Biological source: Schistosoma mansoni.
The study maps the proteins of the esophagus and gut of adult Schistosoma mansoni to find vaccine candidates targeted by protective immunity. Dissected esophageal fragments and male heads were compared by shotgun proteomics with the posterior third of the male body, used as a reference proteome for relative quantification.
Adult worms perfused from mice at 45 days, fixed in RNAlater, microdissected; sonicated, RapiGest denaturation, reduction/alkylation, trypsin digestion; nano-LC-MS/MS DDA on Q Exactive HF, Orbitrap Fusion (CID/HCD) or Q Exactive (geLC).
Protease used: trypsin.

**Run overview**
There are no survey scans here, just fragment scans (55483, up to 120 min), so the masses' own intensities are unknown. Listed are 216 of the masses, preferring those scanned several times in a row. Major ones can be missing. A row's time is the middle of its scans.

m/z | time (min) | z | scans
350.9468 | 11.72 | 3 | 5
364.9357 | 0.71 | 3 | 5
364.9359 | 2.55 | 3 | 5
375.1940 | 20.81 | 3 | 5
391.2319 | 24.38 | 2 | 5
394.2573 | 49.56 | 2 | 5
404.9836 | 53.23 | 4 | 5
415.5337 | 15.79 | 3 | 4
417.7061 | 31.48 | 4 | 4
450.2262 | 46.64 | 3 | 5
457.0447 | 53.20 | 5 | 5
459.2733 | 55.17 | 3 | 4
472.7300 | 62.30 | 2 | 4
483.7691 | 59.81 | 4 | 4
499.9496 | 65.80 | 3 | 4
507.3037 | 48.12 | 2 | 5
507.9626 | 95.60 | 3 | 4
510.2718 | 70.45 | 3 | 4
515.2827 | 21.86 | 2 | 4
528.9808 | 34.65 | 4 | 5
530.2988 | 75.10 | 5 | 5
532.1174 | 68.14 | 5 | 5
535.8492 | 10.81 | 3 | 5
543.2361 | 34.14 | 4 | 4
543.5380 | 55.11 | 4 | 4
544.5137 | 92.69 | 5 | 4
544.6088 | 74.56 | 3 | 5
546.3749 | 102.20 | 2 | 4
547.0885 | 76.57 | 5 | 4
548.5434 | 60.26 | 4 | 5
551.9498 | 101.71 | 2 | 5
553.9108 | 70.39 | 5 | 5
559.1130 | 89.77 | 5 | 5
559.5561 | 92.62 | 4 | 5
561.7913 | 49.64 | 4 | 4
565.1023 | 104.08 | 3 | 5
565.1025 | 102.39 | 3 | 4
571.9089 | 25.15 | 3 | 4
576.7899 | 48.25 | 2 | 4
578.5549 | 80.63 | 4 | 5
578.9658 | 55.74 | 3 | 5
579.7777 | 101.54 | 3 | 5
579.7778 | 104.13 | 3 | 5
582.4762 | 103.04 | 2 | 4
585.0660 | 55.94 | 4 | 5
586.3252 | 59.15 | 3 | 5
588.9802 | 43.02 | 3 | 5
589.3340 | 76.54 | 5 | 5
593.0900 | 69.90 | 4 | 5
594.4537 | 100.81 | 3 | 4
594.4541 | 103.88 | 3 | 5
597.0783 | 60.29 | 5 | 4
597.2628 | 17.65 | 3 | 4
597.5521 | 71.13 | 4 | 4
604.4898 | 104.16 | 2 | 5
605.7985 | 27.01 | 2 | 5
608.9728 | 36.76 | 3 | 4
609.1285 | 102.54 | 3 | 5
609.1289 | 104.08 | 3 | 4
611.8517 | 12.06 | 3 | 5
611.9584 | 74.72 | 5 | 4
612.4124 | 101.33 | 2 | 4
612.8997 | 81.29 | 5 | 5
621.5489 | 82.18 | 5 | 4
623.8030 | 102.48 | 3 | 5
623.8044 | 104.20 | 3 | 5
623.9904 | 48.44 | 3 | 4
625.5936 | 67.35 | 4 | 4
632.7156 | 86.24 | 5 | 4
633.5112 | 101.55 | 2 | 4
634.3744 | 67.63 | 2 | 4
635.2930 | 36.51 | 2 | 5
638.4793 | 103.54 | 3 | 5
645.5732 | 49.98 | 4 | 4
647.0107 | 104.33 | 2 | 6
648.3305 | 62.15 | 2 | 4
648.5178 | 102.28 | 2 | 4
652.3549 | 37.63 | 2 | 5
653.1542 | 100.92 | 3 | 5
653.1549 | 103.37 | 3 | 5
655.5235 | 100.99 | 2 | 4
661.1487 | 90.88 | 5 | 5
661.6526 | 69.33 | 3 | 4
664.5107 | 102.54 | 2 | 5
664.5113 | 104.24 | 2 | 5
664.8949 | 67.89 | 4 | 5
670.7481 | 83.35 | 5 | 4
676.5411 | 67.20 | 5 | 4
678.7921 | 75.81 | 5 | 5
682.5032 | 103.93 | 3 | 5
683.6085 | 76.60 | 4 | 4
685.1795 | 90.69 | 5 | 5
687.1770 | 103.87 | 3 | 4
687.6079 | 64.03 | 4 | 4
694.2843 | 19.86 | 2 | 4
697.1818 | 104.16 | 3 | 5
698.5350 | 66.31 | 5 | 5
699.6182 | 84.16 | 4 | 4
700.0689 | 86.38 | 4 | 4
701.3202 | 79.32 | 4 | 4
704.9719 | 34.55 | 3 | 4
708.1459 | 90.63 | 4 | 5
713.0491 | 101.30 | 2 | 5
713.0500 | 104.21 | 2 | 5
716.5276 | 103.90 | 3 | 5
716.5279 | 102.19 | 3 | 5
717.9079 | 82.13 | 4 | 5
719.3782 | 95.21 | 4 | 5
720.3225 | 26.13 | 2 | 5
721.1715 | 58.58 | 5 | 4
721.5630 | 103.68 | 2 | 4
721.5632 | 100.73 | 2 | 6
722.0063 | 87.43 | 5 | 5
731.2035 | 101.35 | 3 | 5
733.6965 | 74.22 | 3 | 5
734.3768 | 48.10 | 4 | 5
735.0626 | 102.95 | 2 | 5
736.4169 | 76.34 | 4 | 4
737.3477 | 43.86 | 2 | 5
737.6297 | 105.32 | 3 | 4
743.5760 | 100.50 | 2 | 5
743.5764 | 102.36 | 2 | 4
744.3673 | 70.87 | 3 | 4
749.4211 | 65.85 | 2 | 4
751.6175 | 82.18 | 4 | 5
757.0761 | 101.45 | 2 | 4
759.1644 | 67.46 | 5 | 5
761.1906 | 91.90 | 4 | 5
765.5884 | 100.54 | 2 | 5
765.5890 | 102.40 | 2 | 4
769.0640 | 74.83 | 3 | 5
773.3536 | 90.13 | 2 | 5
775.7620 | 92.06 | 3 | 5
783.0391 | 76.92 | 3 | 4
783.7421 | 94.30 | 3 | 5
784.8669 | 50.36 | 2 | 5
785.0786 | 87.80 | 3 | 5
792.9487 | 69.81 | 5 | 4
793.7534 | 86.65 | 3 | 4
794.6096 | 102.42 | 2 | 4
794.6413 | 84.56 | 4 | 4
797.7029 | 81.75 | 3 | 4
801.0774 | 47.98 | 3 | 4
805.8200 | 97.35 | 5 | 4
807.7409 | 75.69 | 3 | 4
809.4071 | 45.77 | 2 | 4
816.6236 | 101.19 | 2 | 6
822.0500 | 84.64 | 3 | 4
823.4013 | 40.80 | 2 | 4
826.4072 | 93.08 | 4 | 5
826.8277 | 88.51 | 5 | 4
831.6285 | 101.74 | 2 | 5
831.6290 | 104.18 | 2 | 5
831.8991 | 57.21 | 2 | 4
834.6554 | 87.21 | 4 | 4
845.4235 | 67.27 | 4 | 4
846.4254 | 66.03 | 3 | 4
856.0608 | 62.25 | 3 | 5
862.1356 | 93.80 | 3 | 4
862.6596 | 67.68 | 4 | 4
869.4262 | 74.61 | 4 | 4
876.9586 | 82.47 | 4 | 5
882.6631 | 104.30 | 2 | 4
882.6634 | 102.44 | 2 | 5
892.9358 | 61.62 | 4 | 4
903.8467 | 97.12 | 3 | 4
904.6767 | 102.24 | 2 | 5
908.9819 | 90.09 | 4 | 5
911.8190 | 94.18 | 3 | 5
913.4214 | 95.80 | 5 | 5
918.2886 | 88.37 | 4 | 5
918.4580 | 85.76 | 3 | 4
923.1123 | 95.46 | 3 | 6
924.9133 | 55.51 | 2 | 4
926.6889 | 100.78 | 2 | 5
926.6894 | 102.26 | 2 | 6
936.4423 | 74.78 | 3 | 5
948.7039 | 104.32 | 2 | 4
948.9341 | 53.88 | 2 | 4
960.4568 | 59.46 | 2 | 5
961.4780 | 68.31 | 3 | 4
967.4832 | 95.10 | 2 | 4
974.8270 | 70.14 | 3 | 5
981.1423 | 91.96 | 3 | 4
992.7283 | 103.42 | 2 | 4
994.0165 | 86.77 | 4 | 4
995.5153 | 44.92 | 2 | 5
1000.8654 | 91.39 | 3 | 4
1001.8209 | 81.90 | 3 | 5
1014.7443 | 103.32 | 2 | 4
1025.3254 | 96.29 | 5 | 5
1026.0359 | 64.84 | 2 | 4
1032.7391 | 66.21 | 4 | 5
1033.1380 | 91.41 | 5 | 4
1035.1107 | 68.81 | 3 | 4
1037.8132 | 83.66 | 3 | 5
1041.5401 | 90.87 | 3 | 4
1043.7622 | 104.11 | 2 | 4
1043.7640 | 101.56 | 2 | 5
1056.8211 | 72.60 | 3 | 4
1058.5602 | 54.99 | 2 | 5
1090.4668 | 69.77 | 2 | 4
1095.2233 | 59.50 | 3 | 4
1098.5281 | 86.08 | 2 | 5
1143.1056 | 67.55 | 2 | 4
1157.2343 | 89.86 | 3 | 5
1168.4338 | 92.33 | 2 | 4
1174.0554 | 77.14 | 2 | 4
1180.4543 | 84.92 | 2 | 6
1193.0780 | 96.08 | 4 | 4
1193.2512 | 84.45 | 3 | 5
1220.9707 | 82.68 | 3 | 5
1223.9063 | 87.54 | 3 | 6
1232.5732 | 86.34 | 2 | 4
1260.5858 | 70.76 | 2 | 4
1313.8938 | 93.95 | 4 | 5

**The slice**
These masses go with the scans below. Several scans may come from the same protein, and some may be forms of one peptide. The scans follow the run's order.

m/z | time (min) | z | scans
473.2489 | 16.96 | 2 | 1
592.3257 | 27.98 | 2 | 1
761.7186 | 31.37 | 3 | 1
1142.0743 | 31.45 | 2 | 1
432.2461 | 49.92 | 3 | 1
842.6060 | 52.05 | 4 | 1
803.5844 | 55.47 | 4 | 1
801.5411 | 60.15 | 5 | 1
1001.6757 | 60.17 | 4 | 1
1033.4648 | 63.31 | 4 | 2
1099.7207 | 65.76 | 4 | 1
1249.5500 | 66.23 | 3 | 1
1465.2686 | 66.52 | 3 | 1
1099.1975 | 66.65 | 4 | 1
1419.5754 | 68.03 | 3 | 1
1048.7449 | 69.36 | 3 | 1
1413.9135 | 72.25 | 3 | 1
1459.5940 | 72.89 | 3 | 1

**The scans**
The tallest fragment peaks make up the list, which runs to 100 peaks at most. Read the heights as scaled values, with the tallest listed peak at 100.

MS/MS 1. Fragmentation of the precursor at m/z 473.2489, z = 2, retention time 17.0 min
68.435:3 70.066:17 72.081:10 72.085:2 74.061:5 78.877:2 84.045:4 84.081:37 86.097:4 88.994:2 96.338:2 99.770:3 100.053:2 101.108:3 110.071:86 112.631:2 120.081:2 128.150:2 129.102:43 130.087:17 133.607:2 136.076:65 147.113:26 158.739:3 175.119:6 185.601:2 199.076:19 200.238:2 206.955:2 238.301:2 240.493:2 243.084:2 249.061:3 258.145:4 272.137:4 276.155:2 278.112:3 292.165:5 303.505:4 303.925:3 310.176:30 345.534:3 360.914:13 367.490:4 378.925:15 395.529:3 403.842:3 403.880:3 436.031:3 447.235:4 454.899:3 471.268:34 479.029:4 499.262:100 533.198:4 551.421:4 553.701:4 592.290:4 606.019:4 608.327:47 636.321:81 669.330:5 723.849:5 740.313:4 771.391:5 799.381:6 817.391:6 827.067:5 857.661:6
Likeliest peptide: RDGGLHYK
Assignment confidence: 0.95
Assignments:
147.113 y1
310.176 y2
447.235 y3
272.137 b2
499.262 b5
636.321 b6
799.381 b7
129.102 y1-H2O
130.087 y1-NH3
292.165 y2-H2O
471.268 a5
608.327 a6
771.391 a7
84.081 Imm-K-NH3
86.097 Imm-L/I
101.108 Imm-K
110.071 Imm-H
136.076 Imm-Y

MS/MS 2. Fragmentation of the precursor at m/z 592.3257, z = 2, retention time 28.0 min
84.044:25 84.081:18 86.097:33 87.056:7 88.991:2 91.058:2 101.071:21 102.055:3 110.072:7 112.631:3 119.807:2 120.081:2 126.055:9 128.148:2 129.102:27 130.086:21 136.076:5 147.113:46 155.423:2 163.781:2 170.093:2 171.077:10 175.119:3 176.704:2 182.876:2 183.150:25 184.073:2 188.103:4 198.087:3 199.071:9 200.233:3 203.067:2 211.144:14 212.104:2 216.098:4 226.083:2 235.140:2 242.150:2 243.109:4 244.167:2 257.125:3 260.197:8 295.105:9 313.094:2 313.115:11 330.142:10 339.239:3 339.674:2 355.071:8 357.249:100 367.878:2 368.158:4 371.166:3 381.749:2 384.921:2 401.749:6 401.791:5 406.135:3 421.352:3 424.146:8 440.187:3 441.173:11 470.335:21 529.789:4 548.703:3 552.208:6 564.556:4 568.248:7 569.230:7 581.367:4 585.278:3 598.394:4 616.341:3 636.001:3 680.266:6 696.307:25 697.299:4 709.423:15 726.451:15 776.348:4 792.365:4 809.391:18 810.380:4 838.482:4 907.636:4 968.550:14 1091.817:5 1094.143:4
Likeliest peptide: QSNQQQLPIK
Assignment confidence: 0.99
Assignments:
147.113 y1
260.197 y2
357.249 y3
470.335 y4
598.394 y5
726.451 y6
968.550 y8
216.098 b2
330.142 b3
129.102 y1-H2O
130.086 y1-NH3
339.239 y3-H2O
581.367 y5-NH3
709.423 y6-NH3
198.087 b2-H2O
199.071 b2-NH3
313.115 b3-NH3
440.187 b4-H2O
441.173 b4-NH3
568.248 b5-H2O
569.230 b5-NH3
696.307 b6-H2O
697.299 b6-NH3
809.391 b7-H2O
810.380 b7-NH3
101.071 a1
188.103 a2
183.150 int. LP-CO
211.144 int. LP
242.150 int. QL
243.109 int. NQ
257.125 int. QQ
371.166 int. NQQ
84.044 Imm-Q-NH3
84.081 Imm-K-NH3
86.097 Imm-L/I
87.056 Imm-N

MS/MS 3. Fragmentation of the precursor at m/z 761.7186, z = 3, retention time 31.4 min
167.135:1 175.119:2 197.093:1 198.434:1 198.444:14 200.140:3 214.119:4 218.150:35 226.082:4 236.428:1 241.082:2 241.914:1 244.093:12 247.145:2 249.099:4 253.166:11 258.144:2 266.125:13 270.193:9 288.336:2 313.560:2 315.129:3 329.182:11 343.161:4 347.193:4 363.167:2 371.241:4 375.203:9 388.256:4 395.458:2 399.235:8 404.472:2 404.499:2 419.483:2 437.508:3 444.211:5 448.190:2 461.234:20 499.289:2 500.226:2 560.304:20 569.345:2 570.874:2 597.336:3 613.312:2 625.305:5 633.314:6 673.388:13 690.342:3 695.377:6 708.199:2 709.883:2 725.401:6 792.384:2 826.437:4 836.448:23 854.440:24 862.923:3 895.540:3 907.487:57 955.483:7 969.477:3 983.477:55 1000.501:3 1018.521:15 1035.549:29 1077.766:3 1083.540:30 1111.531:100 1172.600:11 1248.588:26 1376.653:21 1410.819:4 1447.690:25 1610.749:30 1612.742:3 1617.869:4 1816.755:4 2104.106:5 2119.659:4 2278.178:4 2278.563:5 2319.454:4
Likeliest peptide: IREPTQEEQHQAYIVNEAK
Assignment confidence: 0.99
Assignments:
218.150 y2
347.193 y3
461.234 y4
560.304 y5
673.388 y6
836.448 y7
907.487 y8
1035.549 y9
1172.600 y10
270.193 b2
399.235 b3
597.336 b5
725.401 b6
854.440 b7
983.477 b8
1111.531 b9
1248.588 b10
1376.653 b11
1447.690 b12
1610.749 b13
200.140 y2-H2O
329.182 y3-H2O
444.211 y4-NH3
1018.521 y9-NH3
253.166 b2-NH3
371.241 a3
826.437 a7
955.483 a8
1083.540 a9
214.119 int. VN
226.082 int. NE-H2O
244.093 int. NE
266.125 int. QH
315.129 int. NEA
343.161 int. VNE
363.167 int. QAY
500.226 int. HQAY

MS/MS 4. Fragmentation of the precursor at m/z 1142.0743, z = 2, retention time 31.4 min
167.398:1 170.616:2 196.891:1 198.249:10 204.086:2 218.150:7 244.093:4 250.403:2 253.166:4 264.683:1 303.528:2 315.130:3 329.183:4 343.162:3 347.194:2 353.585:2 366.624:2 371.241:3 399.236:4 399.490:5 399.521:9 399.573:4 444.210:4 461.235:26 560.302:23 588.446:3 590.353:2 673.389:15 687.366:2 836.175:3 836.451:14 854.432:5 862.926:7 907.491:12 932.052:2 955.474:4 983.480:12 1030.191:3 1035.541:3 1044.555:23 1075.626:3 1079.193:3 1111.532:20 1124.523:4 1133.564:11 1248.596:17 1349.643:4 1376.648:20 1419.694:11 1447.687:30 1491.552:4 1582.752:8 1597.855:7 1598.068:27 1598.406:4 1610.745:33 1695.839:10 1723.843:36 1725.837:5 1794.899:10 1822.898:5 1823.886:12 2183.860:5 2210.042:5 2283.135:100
The same neutral mass as scan 3, at another charge and at about the same time. The peaks in common include scan 3's y2, y3, y4, y5, y6, y7, y8 and y9.
Likeliest peptide: IREPTQEEQHQAYIVNEAK
Assignment confidence: 0.99
Assignments:
218.150 y2
347.194 y3
461.235 y4
560.302 y5
673.389 y6
836.451 y7
907.491 y8
1035.541 y9
399.236 b3
854.432 b7
983.480 b8
1111.532 b9
1248.596 b10
1376.648 b11
1447.687 b12
1610.745 b13
1723.843 b14
1822.898 b15
329.183 y3-H2O
444.210 y4-NH3
253.166 b2-NH3
371.241 a3
1419.694 a12
1582.752 a13
1695.839 a14
1133.564 prec-NH3++
2283.135 prec
244.093 int. NE
315.130 int. NEA
343.162 int. VNE

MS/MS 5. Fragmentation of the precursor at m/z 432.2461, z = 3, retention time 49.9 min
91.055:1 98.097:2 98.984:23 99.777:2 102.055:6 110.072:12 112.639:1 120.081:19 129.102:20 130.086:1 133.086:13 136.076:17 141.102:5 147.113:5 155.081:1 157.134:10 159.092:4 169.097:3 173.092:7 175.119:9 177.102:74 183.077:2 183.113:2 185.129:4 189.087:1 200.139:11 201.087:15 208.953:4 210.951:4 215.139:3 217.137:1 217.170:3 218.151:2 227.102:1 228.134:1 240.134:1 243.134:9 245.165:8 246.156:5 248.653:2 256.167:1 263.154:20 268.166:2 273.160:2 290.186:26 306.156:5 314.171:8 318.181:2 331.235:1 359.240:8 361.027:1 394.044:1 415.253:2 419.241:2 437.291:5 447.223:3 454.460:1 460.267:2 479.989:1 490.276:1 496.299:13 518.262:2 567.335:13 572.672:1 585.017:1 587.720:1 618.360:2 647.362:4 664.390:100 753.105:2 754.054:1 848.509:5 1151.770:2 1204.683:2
Likeliest peptide: (+57.02)-FLEAIPAHIAR
Assignment confidence: 0.70
Assignments:
175.119 y1
246.156 y2
359.240 y3
496.299 y4
248.653 y4++
567.335 y5
664.390 y6
848.509 y8
318.181 b2
447.223 b3
518.262 b4
647.362 y6-NH3
177.102 a1
290.186 a2
141.102 int. PA-CO
157.134 int. AI-CO
169.097 int. PA
173.092 int. EA-CO
183.077 int. EA-H2O
185.129 int. AI
201.087 int. EA
215.139 int. LE-CO
243.134 int. LE
306.156 int. PAH
314.171 int. LEA
419.241 int. IPAH
490.276 int. PAHIA
102.055 Imm-E
110.072 Imm-H
120.081 Imm-F

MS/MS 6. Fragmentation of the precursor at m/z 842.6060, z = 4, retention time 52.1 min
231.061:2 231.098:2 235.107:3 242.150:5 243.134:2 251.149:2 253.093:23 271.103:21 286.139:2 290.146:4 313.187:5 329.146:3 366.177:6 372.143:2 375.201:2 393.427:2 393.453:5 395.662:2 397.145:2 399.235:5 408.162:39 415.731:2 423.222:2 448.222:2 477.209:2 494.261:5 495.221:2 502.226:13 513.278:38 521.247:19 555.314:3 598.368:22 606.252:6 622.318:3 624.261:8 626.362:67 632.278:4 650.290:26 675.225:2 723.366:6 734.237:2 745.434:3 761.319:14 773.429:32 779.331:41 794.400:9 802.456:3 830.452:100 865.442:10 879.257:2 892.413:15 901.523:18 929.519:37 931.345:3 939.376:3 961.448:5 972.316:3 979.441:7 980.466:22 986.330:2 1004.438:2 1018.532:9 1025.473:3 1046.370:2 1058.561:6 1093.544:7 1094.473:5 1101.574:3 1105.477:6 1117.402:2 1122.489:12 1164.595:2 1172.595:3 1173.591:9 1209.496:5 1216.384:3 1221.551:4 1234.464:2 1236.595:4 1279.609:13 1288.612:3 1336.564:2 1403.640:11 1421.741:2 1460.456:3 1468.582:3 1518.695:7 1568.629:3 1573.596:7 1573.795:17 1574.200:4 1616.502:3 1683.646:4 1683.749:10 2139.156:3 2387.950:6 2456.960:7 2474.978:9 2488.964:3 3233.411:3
Likeliest peptide: RIENIFGVEDDDSGHDTEEDDSLEEIHDH
Assignment confidence: 0.99
Assignments:
271.103 y2
408.162 y3
521.247 y4
650.290 y5
779.331 y6
892.413 y7
979.441 y8
1094.473 y9
1209.496 y10
1568.629 y13
1683.646 y14
939.376 y16++
399.235 b3
513.278 b4
626.362 b5
773.429 b6
830.452 b7
415.731 b7++
929.519 b8
1058.561 b9
1173.591 b10
1288.612 b11
1403.640 b12
253.093 y2-H2O
632.278 y5-H2O
761.319 y6-H2O
598.368 a5
745.434 a6
802.456 a7
901.523 a8
231.061 int. DD
231.098 int. TE
243.134 int. IE
251.149 int. IH
286.139 int. GVE
366.177 int. IHD
375.201 int. NIF
397.145 int. DSGH
495.221 int. EIHD

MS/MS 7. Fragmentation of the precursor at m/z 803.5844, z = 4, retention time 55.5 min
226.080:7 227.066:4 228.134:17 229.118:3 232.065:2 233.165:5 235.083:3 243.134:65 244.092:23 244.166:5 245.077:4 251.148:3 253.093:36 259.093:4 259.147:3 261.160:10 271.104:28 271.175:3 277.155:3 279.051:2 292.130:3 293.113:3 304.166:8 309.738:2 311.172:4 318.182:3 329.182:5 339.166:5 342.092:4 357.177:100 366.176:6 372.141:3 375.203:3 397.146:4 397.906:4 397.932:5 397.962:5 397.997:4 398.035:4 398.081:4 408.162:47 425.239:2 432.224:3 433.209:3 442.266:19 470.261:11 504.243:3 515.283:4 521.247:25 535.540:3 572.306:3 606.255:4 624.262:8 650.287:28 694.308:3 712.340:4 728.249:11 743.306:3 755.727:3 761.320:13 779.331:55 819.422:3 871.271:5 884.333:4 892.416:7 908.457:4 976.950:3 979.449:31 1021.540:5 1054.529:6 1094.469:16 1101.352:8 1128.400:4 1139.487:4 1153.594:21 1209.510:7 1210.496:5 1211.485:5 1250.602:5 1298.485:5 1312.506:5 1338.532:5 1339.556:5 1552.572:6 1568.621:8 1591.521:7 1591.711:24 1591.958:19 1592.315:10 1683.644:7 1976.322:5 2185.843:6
Against scan 6, the neutral mass is about 156.09 Da lighter. Shared peaks include scan 6's y5, y6, y7, y8, y9, y10, y13 and y14.
Likeliest peptide: IENIFGVEDDDSGHDTEEDDSLEEIHDH
Assignment confidence: 0.99
Assignments:
271.104 y2
408.162 y3
521.247 y4
650.287 y5
779.331 y6
892.416 y7
979.449 y8
1094.469 y9
1209.510 y10
1338.532 y11
1568.621 y13
1683.644 y14
243.134 b2
357.177 b3
470.261 b4
253.093 y2-H2O
761.320 y6-H2O
339.166 b3-H2O
329.182 a3
442.266 a4
226.080 int. EN-H2O
227.066 int. ED-H2O
228.134 int. NI
229.118 int. VE
233.165 int. IF-CO
244.092 int. EN
245.077 int. ED
251.148 int. IH
259.093 int. EE
261.160 int. IF
304.166 int. FGV
318.182 int. IFG
366.176 int. IHD
375.203 int. NIF
397.146 int. DSGH
432.224 int. NIFG
433.209 int. FGVE
504.243 int. ENIF

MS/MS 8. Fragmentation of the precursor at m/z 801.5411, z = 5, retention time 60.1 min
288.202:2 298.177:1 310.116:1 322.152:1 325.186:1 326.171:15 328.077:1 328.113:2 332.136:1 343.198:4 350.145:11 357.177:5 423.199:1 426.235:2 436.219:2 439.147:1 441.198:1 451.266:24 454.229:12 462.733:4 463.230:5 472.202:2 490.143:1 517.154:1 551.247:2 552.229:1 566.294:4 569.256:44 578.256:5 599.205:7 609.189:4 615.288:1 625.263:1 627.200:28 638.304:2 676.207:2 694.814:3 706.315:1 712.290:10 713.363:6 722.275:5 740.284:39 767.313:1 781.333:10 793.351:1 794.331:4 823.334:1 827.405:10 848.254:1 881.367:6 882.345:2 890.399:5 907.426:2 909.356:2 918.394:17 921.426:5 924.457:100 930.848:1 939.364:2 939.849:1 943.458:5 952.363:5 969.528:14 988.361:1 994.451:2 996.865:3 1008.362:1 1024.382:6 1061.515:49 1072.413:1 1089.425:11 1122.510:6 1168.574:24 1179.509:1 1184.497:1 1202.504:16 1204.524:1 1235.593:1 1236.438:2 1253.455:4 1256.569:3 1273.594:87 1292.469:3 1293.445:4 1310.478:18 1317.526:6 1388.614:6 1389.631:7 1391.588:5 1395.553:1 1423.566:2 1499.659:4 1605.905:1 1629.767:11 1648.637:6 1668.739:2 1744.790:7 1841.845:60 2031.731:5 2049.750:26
Likeliest peptide: DSDGDHIPDHIDTDDDNDGIPDLQDPDHPNFDYLR
Assignment confidence: 0.99
Assignments:
288.202 y2
451.266 y3
566.294 y4
713.363 y5
827.405 y6
924.457 y7
462.733 y7++
1061.515 y8
1273.594 y10
1388.614 y11
694.814 y11++
1629.767 y13
1744.790 y14
1841.845 y15
921.426 y15++
490.143 b5
627.200 b6
740.284 b7
952.363 b9
1089.425 b10
1202.504 b11
1317.526 b12
767.313 b14++
1648.637 b15
939.364 b17++
996.865 b18++
2049.750 b19
907.426 y7-NH3
1256.569 y10-NH3
1499.659 y12-NH3
609.189 b6-H2O
722.275 b7-H2O
1184.497 b11-H2O
930.848 b17-NH3++
988.361 b18-NH3++
2031.731 b19-H2O
599.205 a6
712.290 a7
310.116 int. GDH
326.171 int. IPD
328.113 int. DPD
350.145 int. PDH
357.177 int. DLQ
423.199 int. GDHI
454.229 int. PDLQ
463.230 int. DHIP
472.202 int. DLQD
569.256 int. PDLQD
578.256 int. PDHID

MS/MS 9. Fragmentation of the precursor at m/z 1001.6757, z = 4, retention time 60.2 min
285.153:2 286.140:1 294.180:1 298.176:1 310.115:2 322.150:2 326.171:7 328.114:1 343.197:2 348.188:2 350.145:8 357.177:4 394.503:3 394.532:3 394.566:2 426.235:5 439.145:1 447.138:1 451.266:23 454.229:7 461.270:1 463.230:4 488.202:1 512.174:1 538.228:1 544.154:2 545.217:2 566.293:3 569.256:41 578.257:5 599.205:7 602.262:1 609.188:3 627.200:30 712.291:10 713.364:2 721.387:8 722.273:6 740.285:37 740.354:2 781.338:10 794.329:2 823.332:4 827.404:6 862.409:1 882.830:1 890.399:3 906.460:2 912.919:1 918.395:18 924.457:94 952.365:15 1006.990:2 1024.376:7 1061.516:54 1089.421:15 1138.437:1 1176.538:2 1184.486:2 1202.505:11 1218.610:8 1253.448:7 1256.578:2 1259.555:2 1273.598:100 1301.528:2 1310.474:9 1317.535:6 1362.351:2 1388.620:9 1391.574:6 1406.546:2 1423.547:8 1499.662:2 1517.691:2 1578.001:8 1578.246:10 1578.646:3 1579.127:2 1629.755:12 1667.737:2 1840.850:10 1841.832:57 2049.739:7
The same neutral mass as scan 8, at another charge and at about the same time. Shared peaks include scan 8's y5, y6, y7, y8, y10, y11, y13 and y15.
Likeliest peptide: DSDGDHIPDHIDTDDDNDGIPDLQDPDHPNFDYLR
Assignment confidence: 0.98
Assignments:
451.266 y3
566.293 y4
713.364 y5
827.404 y6
924.457 y7
1061.516 y8
1176.538 y9
1273.598 y10
1388.620 y11
1629.755 y13
1841.832 y15
627.200 b6
740.285 b7
952.365 b9
1089.421 b10
545.217 b10++
1202.505 b11
1317.535 b12
2049.739 b19
1256.578 y10-NH3
1499.662 y12-NH3
912.919 y15-NH3++
609.188 b6-H2O
722.273 b7-H2O
1184.486 b11-H2O
599.205 a6
712.291 a7
286.140 int. DGI
310.115 int. GDH
326.171 int. IPD
328.114 int. DPD
350.145 int. PDH
357.177 int. DLQ
447.138 int. DTDD
454.229 int. PDLQ
463.230 int. DHIP
569.256 int. PDLQD
578.257 int. PDHID

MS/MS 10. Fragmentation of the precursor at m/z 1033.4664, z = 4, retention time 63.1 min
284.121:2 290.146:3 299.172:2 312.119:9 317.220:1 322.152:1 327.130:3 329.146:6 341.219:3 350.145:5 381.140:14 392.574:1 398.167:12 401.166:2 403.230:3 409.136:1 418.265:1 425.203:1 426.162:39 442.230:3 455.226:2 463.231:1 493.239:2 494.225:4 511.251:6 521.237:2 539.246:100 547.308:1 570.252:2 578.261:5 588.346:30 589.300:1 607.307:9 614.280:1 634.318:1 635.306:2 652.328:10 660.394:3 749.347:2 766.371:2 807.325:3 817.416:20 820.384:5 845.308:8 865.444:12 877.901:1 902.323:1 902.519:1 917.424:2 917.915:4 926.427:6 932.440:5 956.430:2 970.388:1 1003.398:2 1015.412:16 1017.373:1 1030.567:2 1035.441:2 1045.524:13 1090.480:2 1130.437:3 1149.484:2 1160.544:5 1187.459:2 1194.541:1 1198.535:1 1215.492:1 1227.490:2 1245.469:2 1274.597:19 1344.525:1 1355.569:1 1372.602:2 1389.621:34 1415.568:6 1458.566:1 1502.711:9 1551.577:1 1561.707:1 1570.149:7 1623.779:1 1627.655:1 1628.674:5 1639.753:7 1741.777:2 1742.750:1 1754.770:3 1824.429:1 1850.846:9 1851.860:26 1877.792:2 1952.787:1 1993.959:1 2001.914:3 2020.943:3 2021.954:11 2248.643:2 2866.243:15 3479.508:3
Likeliest peptide: (-17.03)-QEANLLNVDLGDPNDKDC(+57.02)DGIPDHIDNDLDNDGKIDR
Assignment confidence: 0.99
Assignments:
290.146 y2
403.230 y3
588.346 y5
817.416 y7
932.440 y8
1045.524 y9
1160.544 y10
1274.597 y11
1389.621 y12
1502.711 y13
1639.753 y14
820.384 y14++
877.901 y15++
1851.860 y16
926.427 y16++
2021.954 y18
2866.243 y25
3479.508 y31
312.119 b3
426.162 b4
539.246 b5
652.328 b6
766.371 b7
865.444 b8
917.915 b17++
1372.602 y12-NH3
917.424 y16-H2O++
2001.914 y36-NH3++
409.136 b4-NH3
521.237 b5-H2O
634.318 b6-H2O
635.306 b6-NH3
749.347 b7-NH3
284.121 a3
398.167 a4
511.251 a5
299.172 int. ANL
327.130 int. DPN
329.146 int. NVD
341.219 int. NLL
350.145 int. PDH
401.166 int. DLGD
442.230 int. LNVD
455.226 int. PNDK
463.231 int. IPDH
570.252 int. PNDKD
578.261 int. PDHID

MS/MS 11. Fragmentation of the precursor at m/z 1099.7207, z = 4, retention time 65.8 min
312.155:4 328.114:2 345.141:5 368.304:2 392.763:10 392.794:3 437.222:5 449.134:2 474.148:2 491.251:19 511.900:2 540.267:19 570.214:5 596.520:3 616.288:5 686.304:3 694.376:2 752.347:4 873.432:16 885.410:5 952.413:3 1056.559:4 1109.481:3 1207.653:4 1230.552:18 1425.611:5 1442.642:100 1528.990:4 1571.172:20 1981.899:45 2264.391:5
Likeliest peptide: TQDSDMDGLLNHVDEDDDNDGIPDVLDPDANGDGIPDC(+57.02)RR
Assignment confidence: 0.60
Assignments:
491.251 y3
873.432 y7
437.222 y7++
1230.552 y11
1442.642 y13
885.410 y16++
1981.899 y18
952.413 y26+++
345.141 b3
686.304 y5-NH3
1425.611 y13-NH3
328.114 b3-NH3
312.155 int. PDV
449.134 int. DSDM
540.267 int. PDVLD
570.214 int. PDANGD

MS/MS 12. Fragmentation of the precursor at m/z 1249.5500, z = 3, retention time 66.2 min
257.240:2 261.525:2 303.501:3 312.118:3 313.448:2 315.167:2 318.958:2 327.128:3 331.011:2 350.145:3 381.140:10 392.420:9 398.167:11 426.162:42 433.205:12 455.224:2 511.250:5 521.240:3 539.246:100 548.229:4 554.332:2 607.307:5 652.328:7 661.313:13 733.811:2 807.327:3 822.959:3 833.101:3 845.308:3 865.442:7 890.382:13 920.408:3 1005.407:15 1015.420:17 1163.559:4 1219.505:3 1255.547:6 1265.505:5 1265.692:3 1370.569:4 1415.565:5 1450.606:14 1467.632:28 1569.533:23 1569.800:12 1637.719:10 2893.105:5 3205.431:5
Compared with scan 10, the neutral mass is about 384.21 Da lighter. The peaks in common include scan 10's b3, b4, b5, b6 and b8. Shifted by that mass: that scan's y7 to 433.205 (y4 here), y8 to 548.229 (y5 here), y9 to 661.313 (y6 here), y11 to 890.382 (y8 here), y12 to 1005.407 (y9 here).
Likeliest peptide: (-17.03)-QEANLLNVDLGDPNDKDC(+57.02)DGIPDHIDNDLDNDGK
Assignment confidence: 0.90
Assignments:
433.205 y4
548.229 y5
661.313 y6
890.382 y8
1005.407 y9
1255.547 y11
1370.569 y12
1467.632 y13
1637.719 y15
312.118 b3
426.162 b4
539.246 b5
652.328 b6
865.442 b8
1450.606 y13-NH3
521.240 b5-H2O
398.167 a4
511.250 a5
327.128 int. DPN
350.145 int. PDH
455.224 int. PNDK

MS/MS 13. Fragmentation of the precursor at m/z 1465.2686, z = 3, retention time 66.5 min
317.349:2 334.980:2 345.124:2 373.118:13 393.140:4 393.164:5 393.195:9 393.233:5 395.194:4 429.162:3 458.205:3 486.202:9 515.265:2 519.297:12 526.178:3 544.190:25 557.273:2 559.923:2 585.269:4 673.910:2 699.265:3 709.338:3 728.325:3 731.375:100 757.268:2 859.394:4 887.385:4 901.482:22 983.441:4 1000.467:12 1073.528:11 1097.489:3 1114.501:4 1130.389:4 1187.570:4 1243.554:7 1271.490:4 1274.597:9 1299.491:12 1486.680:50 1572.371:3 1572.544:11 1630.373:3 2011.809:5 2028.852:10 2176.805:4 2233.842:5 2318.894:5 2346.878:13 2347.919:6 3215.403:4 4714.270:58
Likeliest peptide: QDSDRDGILNEFDDDDDNDGIPDSEDPDSNGDGIPDC(+57.02)IVK
Assignment confidence: 0.90
Assignments:
519.297 y4
731.375 y6
901.482 y8
1073.528 y10
1187.570 y11
1274.597 y12
1486.680 y14
887.385 b8
1000.467 b9
1114.501 b10
1243.554 b11
699.265 b6-H2O
757.268 b7-NH3
983.441 b9-NH3
1097.489 b10-NH3
2176.805 b19-H2O
2233.842 b20-H2O
2347.919 b21-NH3
859.394 a8
373.118 int. PDC(+57.02)
429.162 int. PDSE
486.202 int. IPDC(+57.02)
544.190 int. PDSED
585.269 int. PDC(+57.02)IV

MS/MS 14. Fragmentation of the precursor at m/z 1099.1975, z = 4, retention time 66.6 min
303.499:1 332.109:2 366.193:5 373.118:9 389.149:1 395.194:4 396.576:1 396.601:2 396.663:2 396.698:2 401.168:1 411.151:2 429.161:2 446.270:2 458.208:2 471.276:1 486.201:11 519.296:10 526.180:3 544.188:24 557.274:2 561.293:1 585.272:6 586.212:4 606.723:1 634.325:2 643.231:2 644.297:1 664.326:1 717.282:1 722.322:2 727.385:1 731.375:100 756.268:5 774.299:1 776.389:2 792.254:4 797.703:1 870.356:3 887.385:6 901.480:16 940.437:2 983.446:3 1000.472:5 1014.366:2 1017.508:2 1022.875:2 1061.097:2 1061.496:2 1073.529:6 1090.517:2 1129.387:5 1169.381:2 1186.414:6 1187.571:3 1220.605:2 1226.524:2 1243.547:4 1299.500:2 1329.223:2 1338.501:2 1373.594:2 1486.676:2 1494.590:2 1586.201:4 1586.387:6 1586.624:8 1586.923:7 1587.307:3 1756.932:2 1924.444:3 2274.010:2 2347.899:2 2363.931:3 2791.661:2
The same neutral mass as scan 13, in a different charge state and at about the same time. Shared peaks include scan 13's b9, b11, y4, y6, y8, y10, y11 and y14.
Likeliest peptide: QDSDRDGILNEFDDDDDNDGIPDSEDPDSNGDGIPDC(+57.02)IVK
Assignment confidence: 0.90
Assignments:
519.296 y4
634.325 y5
731.375 y6
366.193 y6++
901.480 y8
1073.529 y10
1187.571 y11
1486.676 y14
717.282 b6
774.299 b7
887.385 b8
1000.472 b9
1243.547 b11
870.356 b8-NH3
983.446 b9-NH3
1226.524 b11-NH3
1373.594 b12-NH3
2347.899 b21-NH3
1494.590 b27-NH3++
332.109 int. DSE
373.118 int. PDC(+57.02)
389.149 int. DC(+57.02)I
429.161 int. PDSE
486.201 int. IPDC(+57.02)
544.188 int. PDSED
585.272 int. PDC(+57.02)IV
586.212 int. PDSNGD

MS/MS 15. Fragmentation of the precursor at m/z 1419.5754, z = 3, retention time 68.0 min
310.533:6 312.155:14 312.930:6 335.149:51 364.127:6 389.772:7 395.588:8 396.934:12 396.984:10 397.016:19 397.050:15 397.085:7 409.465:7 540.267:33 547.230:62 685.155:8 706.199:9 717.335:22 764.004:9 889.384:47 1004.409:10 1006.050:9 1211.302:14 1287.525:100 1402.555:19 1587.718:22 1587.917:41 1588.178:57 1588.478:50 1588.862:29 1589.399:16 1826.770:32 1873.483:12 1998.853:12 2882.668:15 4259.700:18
Likeliest peptide: TQDSDM(+15.99)DGLLNHVDEDDDNDGIPDVLDPDAN(+0.98)GDGIPDC(+57.02)R
Assignment confidence: 0.55
Assignments:
335.149 y2
547.230 y4
717.335 y6
889.384 y8
1004.409 y9
1287.525 y12
1402.555 y13
312.155 int. PDV
540.267 int. PDVLD

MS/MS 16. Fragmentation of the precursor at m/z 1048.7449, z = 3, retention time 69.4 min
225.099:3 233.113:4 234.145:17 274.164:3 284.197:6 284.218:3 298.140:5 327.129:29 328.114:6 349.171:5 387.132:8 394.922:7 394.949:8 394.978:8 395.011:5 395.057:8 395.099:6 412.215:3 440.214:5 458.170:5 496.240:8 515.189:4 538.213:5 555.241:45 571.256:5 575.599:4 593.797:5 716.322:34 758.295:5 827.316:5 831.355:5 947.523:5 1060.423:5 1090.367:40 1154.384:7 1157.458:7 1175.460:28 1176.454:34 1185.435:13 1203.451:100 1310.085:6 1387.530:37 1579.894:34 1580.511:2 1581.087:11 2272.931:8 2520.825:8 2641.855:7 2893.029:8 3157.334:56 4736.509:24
Likeliest peptide: GWFDHDC(+57.02)DGIPDNLDPDDDNDGYFDSK
Assignment confidence: 0.90
Assignments:
234.145 y2
349.171 y3
496.240 y4
716.322 y6
831.355 y7
1060.423 y9
1175.460 y10
1387.530 y12
758.295 b6
1090.367 b9
1203.451 b10
1185.435 b10-H2O
327.129 int. PDN
328.114 int. DPD
440.214 int. IPDN
515.189 int. FDHD
555.241 int. PDNLD
1176.454 y10 isotope

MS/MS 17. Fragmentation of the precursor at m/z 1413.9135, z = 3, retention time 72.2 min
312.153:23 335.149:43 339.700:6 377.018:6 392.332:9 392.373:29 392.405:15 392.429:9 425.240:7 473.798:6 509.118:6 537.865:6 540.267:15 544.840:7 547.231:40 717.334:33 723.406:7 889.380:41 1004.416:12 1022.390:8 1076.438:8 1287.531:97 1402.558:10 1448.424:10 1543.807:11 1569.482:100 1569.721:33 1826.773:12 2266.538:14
Likeliest peptide: TQDSDMDGLLNHVDEDDDNDGIPDVLDPDANGDGIPDC(+57.02)R
Assignment confidence: 0.60
Assignments:
335.149 y2
547.231 y4
717.334 y6
889.380 y8
1076.438 b10
312.153 int. PDV
425.240 int. IPDV
540.267 int. PDVLD

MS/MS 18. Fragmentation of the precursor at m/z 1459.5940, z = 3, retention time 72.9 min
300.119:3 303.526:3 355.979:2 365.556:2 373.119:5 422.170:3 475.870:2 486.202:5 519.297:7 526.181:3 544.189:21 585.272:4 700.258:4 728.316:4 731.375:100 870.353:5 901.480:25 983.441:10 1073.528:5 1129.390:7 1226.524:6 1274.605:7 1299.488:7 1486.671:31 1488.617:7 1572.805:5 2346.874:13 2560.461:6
Against scan 14, the neutral mass is about 17.00 Da lighter. The peaks in common include that scan's y4, y6, y8, y10 and y14. Shifted by that mass: that scan's b11 to 1226.524.
Likeliest peptide: (-17.03)-QDSDRDGILNEFDDDDDNDGIPDSEDPDSNGDGIPDC(+57.02)IVK
Assignment confidence: 0.90
Assignments:
519.297 y4
731.375 y6
901.480 y8
1073.528 y10
1274.605 y12
1486.671 y14
700.258 b6
870.353 b8
983.441 b9
1226.524 b11
1488.617 b13
300.119 int. PDS
373.119 int. PDC(+57.02)
486.202 int. IPDC(+57.02)
544.189 int. PDSED
585.272 int. PDC(+57.02)IV

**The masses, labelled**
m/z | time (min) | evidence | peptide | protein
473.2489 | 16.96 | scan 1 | RDGGLHYK | HATPase_c domain-containing protein (A0A5K4FAB9)
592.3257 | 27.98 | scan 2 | QSNQQQLPIK | HATPase_c domain-containing protein (A0A5K4FAB9)
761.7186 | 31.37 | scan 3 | IREPTQEEQHQAYIVNEAK | HATPase_c domain-containing protein (A0A5K4FAB9)
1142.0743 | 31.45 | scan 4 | IREPTQEEQHQAYIVNEAK | HATPase_c domain-containing protein (A0A5K4FAB9)
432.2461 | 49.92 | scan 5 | (+57.02)-FLEAIPAHIAR (uncertain) | HATPase_c domain-containing protein (A0A5K4FAB9), if the peptide is right
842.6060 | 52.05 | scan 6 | RIENIFGVEDDDSGHDTEEDDSLEEIHDH | HATPase_c domain-containing protein (A0A5K4FAB9)
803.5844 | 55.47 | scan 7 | IENIFGVEDDDSGHDTEEDDSLEEIHDH | HATPase_c domain-containing protein (A0A5K4FAB9)
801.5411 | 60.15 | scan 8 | DSDGDHIPDHIDTDDDNDGIPDLQDPDHPNFDYLR | HATPase_c domain-containing protein (A0A5K4FAB9)
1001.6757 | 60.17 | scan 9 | DSDGDHIPDHIDTDDDNDGIPDLQDPDHPNFDYLR | HATPase_c domain-containing protein (A0A5K4FAB9)
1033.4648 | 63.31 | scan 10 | (-17.03)-QEANLLNVDLGDPNDKDC(+57.02)DGIPDHIDNDLDNDGKIDR | HATPase_c domain-containing protein (A0A5K4FAB9)
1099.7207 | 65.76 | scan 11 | TQDSDMDGLLNHVDEDDDNDGIPDVLDPDANGDGIPDC(+57.02)RR (uncertain) | HATPase_c domain-containing protein (A0A5K4FAB9), if the peptide is right
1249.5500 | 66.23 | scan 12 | (-17.03)-QEANLLNVDLGDPNDKDC(+57.02)DGIPDHIDNDLDNDGK | HATPase_c domain-containing protein (A0A5K4FAB9)
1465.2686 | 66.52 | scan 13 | QDSDRDGILNEFDDDDDNDGIPDSEDPDSNGDGIPDC(+57.02)IVK | HATPase_c domain-containing protein (A0A5K4FAB9)
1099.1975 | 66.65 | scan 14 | QDSDRDGILNEFDDDDDNDGIPDSEDPDSNGDGIPDC(+57.02)IVK | HATPase_c domain-containing protein (A0A5K4FAB9)
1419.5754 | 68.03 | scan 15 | TQDSDM(+15.99)DGLLNHVDEDDDNDGIPDVLDPDAN(+0.98)GDGIPDC(+57.02)R (uncertain) | HATPase_c domain-containing protein (A0A5K4FAB9), if the peptide is right
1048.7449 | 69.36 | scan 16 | GWFDHDC(+57.02)DGIPDNLDPDDDNDGYFDSK | HATPase_c domain-containing protein (A0A5K4FAB9)
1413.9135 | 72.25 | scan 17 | TQDSDMDGLLNHVDEDDDNDGIPDVLDPDANGDGIPDC(+57.02)R (uncertain) | HATPase_c domain-containing protein (A0A5K4FAB9), if the peptide is right
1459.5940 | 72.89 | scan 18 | (-17.03)-QDSDRDGILNEFDDDDDNDGIPDSEDPDSNGDGIPDC(+57.02)IVK | HATPase_c domain-containing protein (A0A5K4FAB9)

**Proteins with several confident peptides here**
- Scans 1, 2, 3, 4, 6, 7, 8, 9, 10, 12, 13, 14, 16 and 18: 10 peptides of HATPase_c domain-containing protein (A0A5K4FAB9). These scans cover residues 1541-1642, 1819-1855, 1895-1902, 1917-1935, 2041-2050 and 2572-2600 of its 2600 residues. Scans 5, 11, 15 and 17 may belong here too.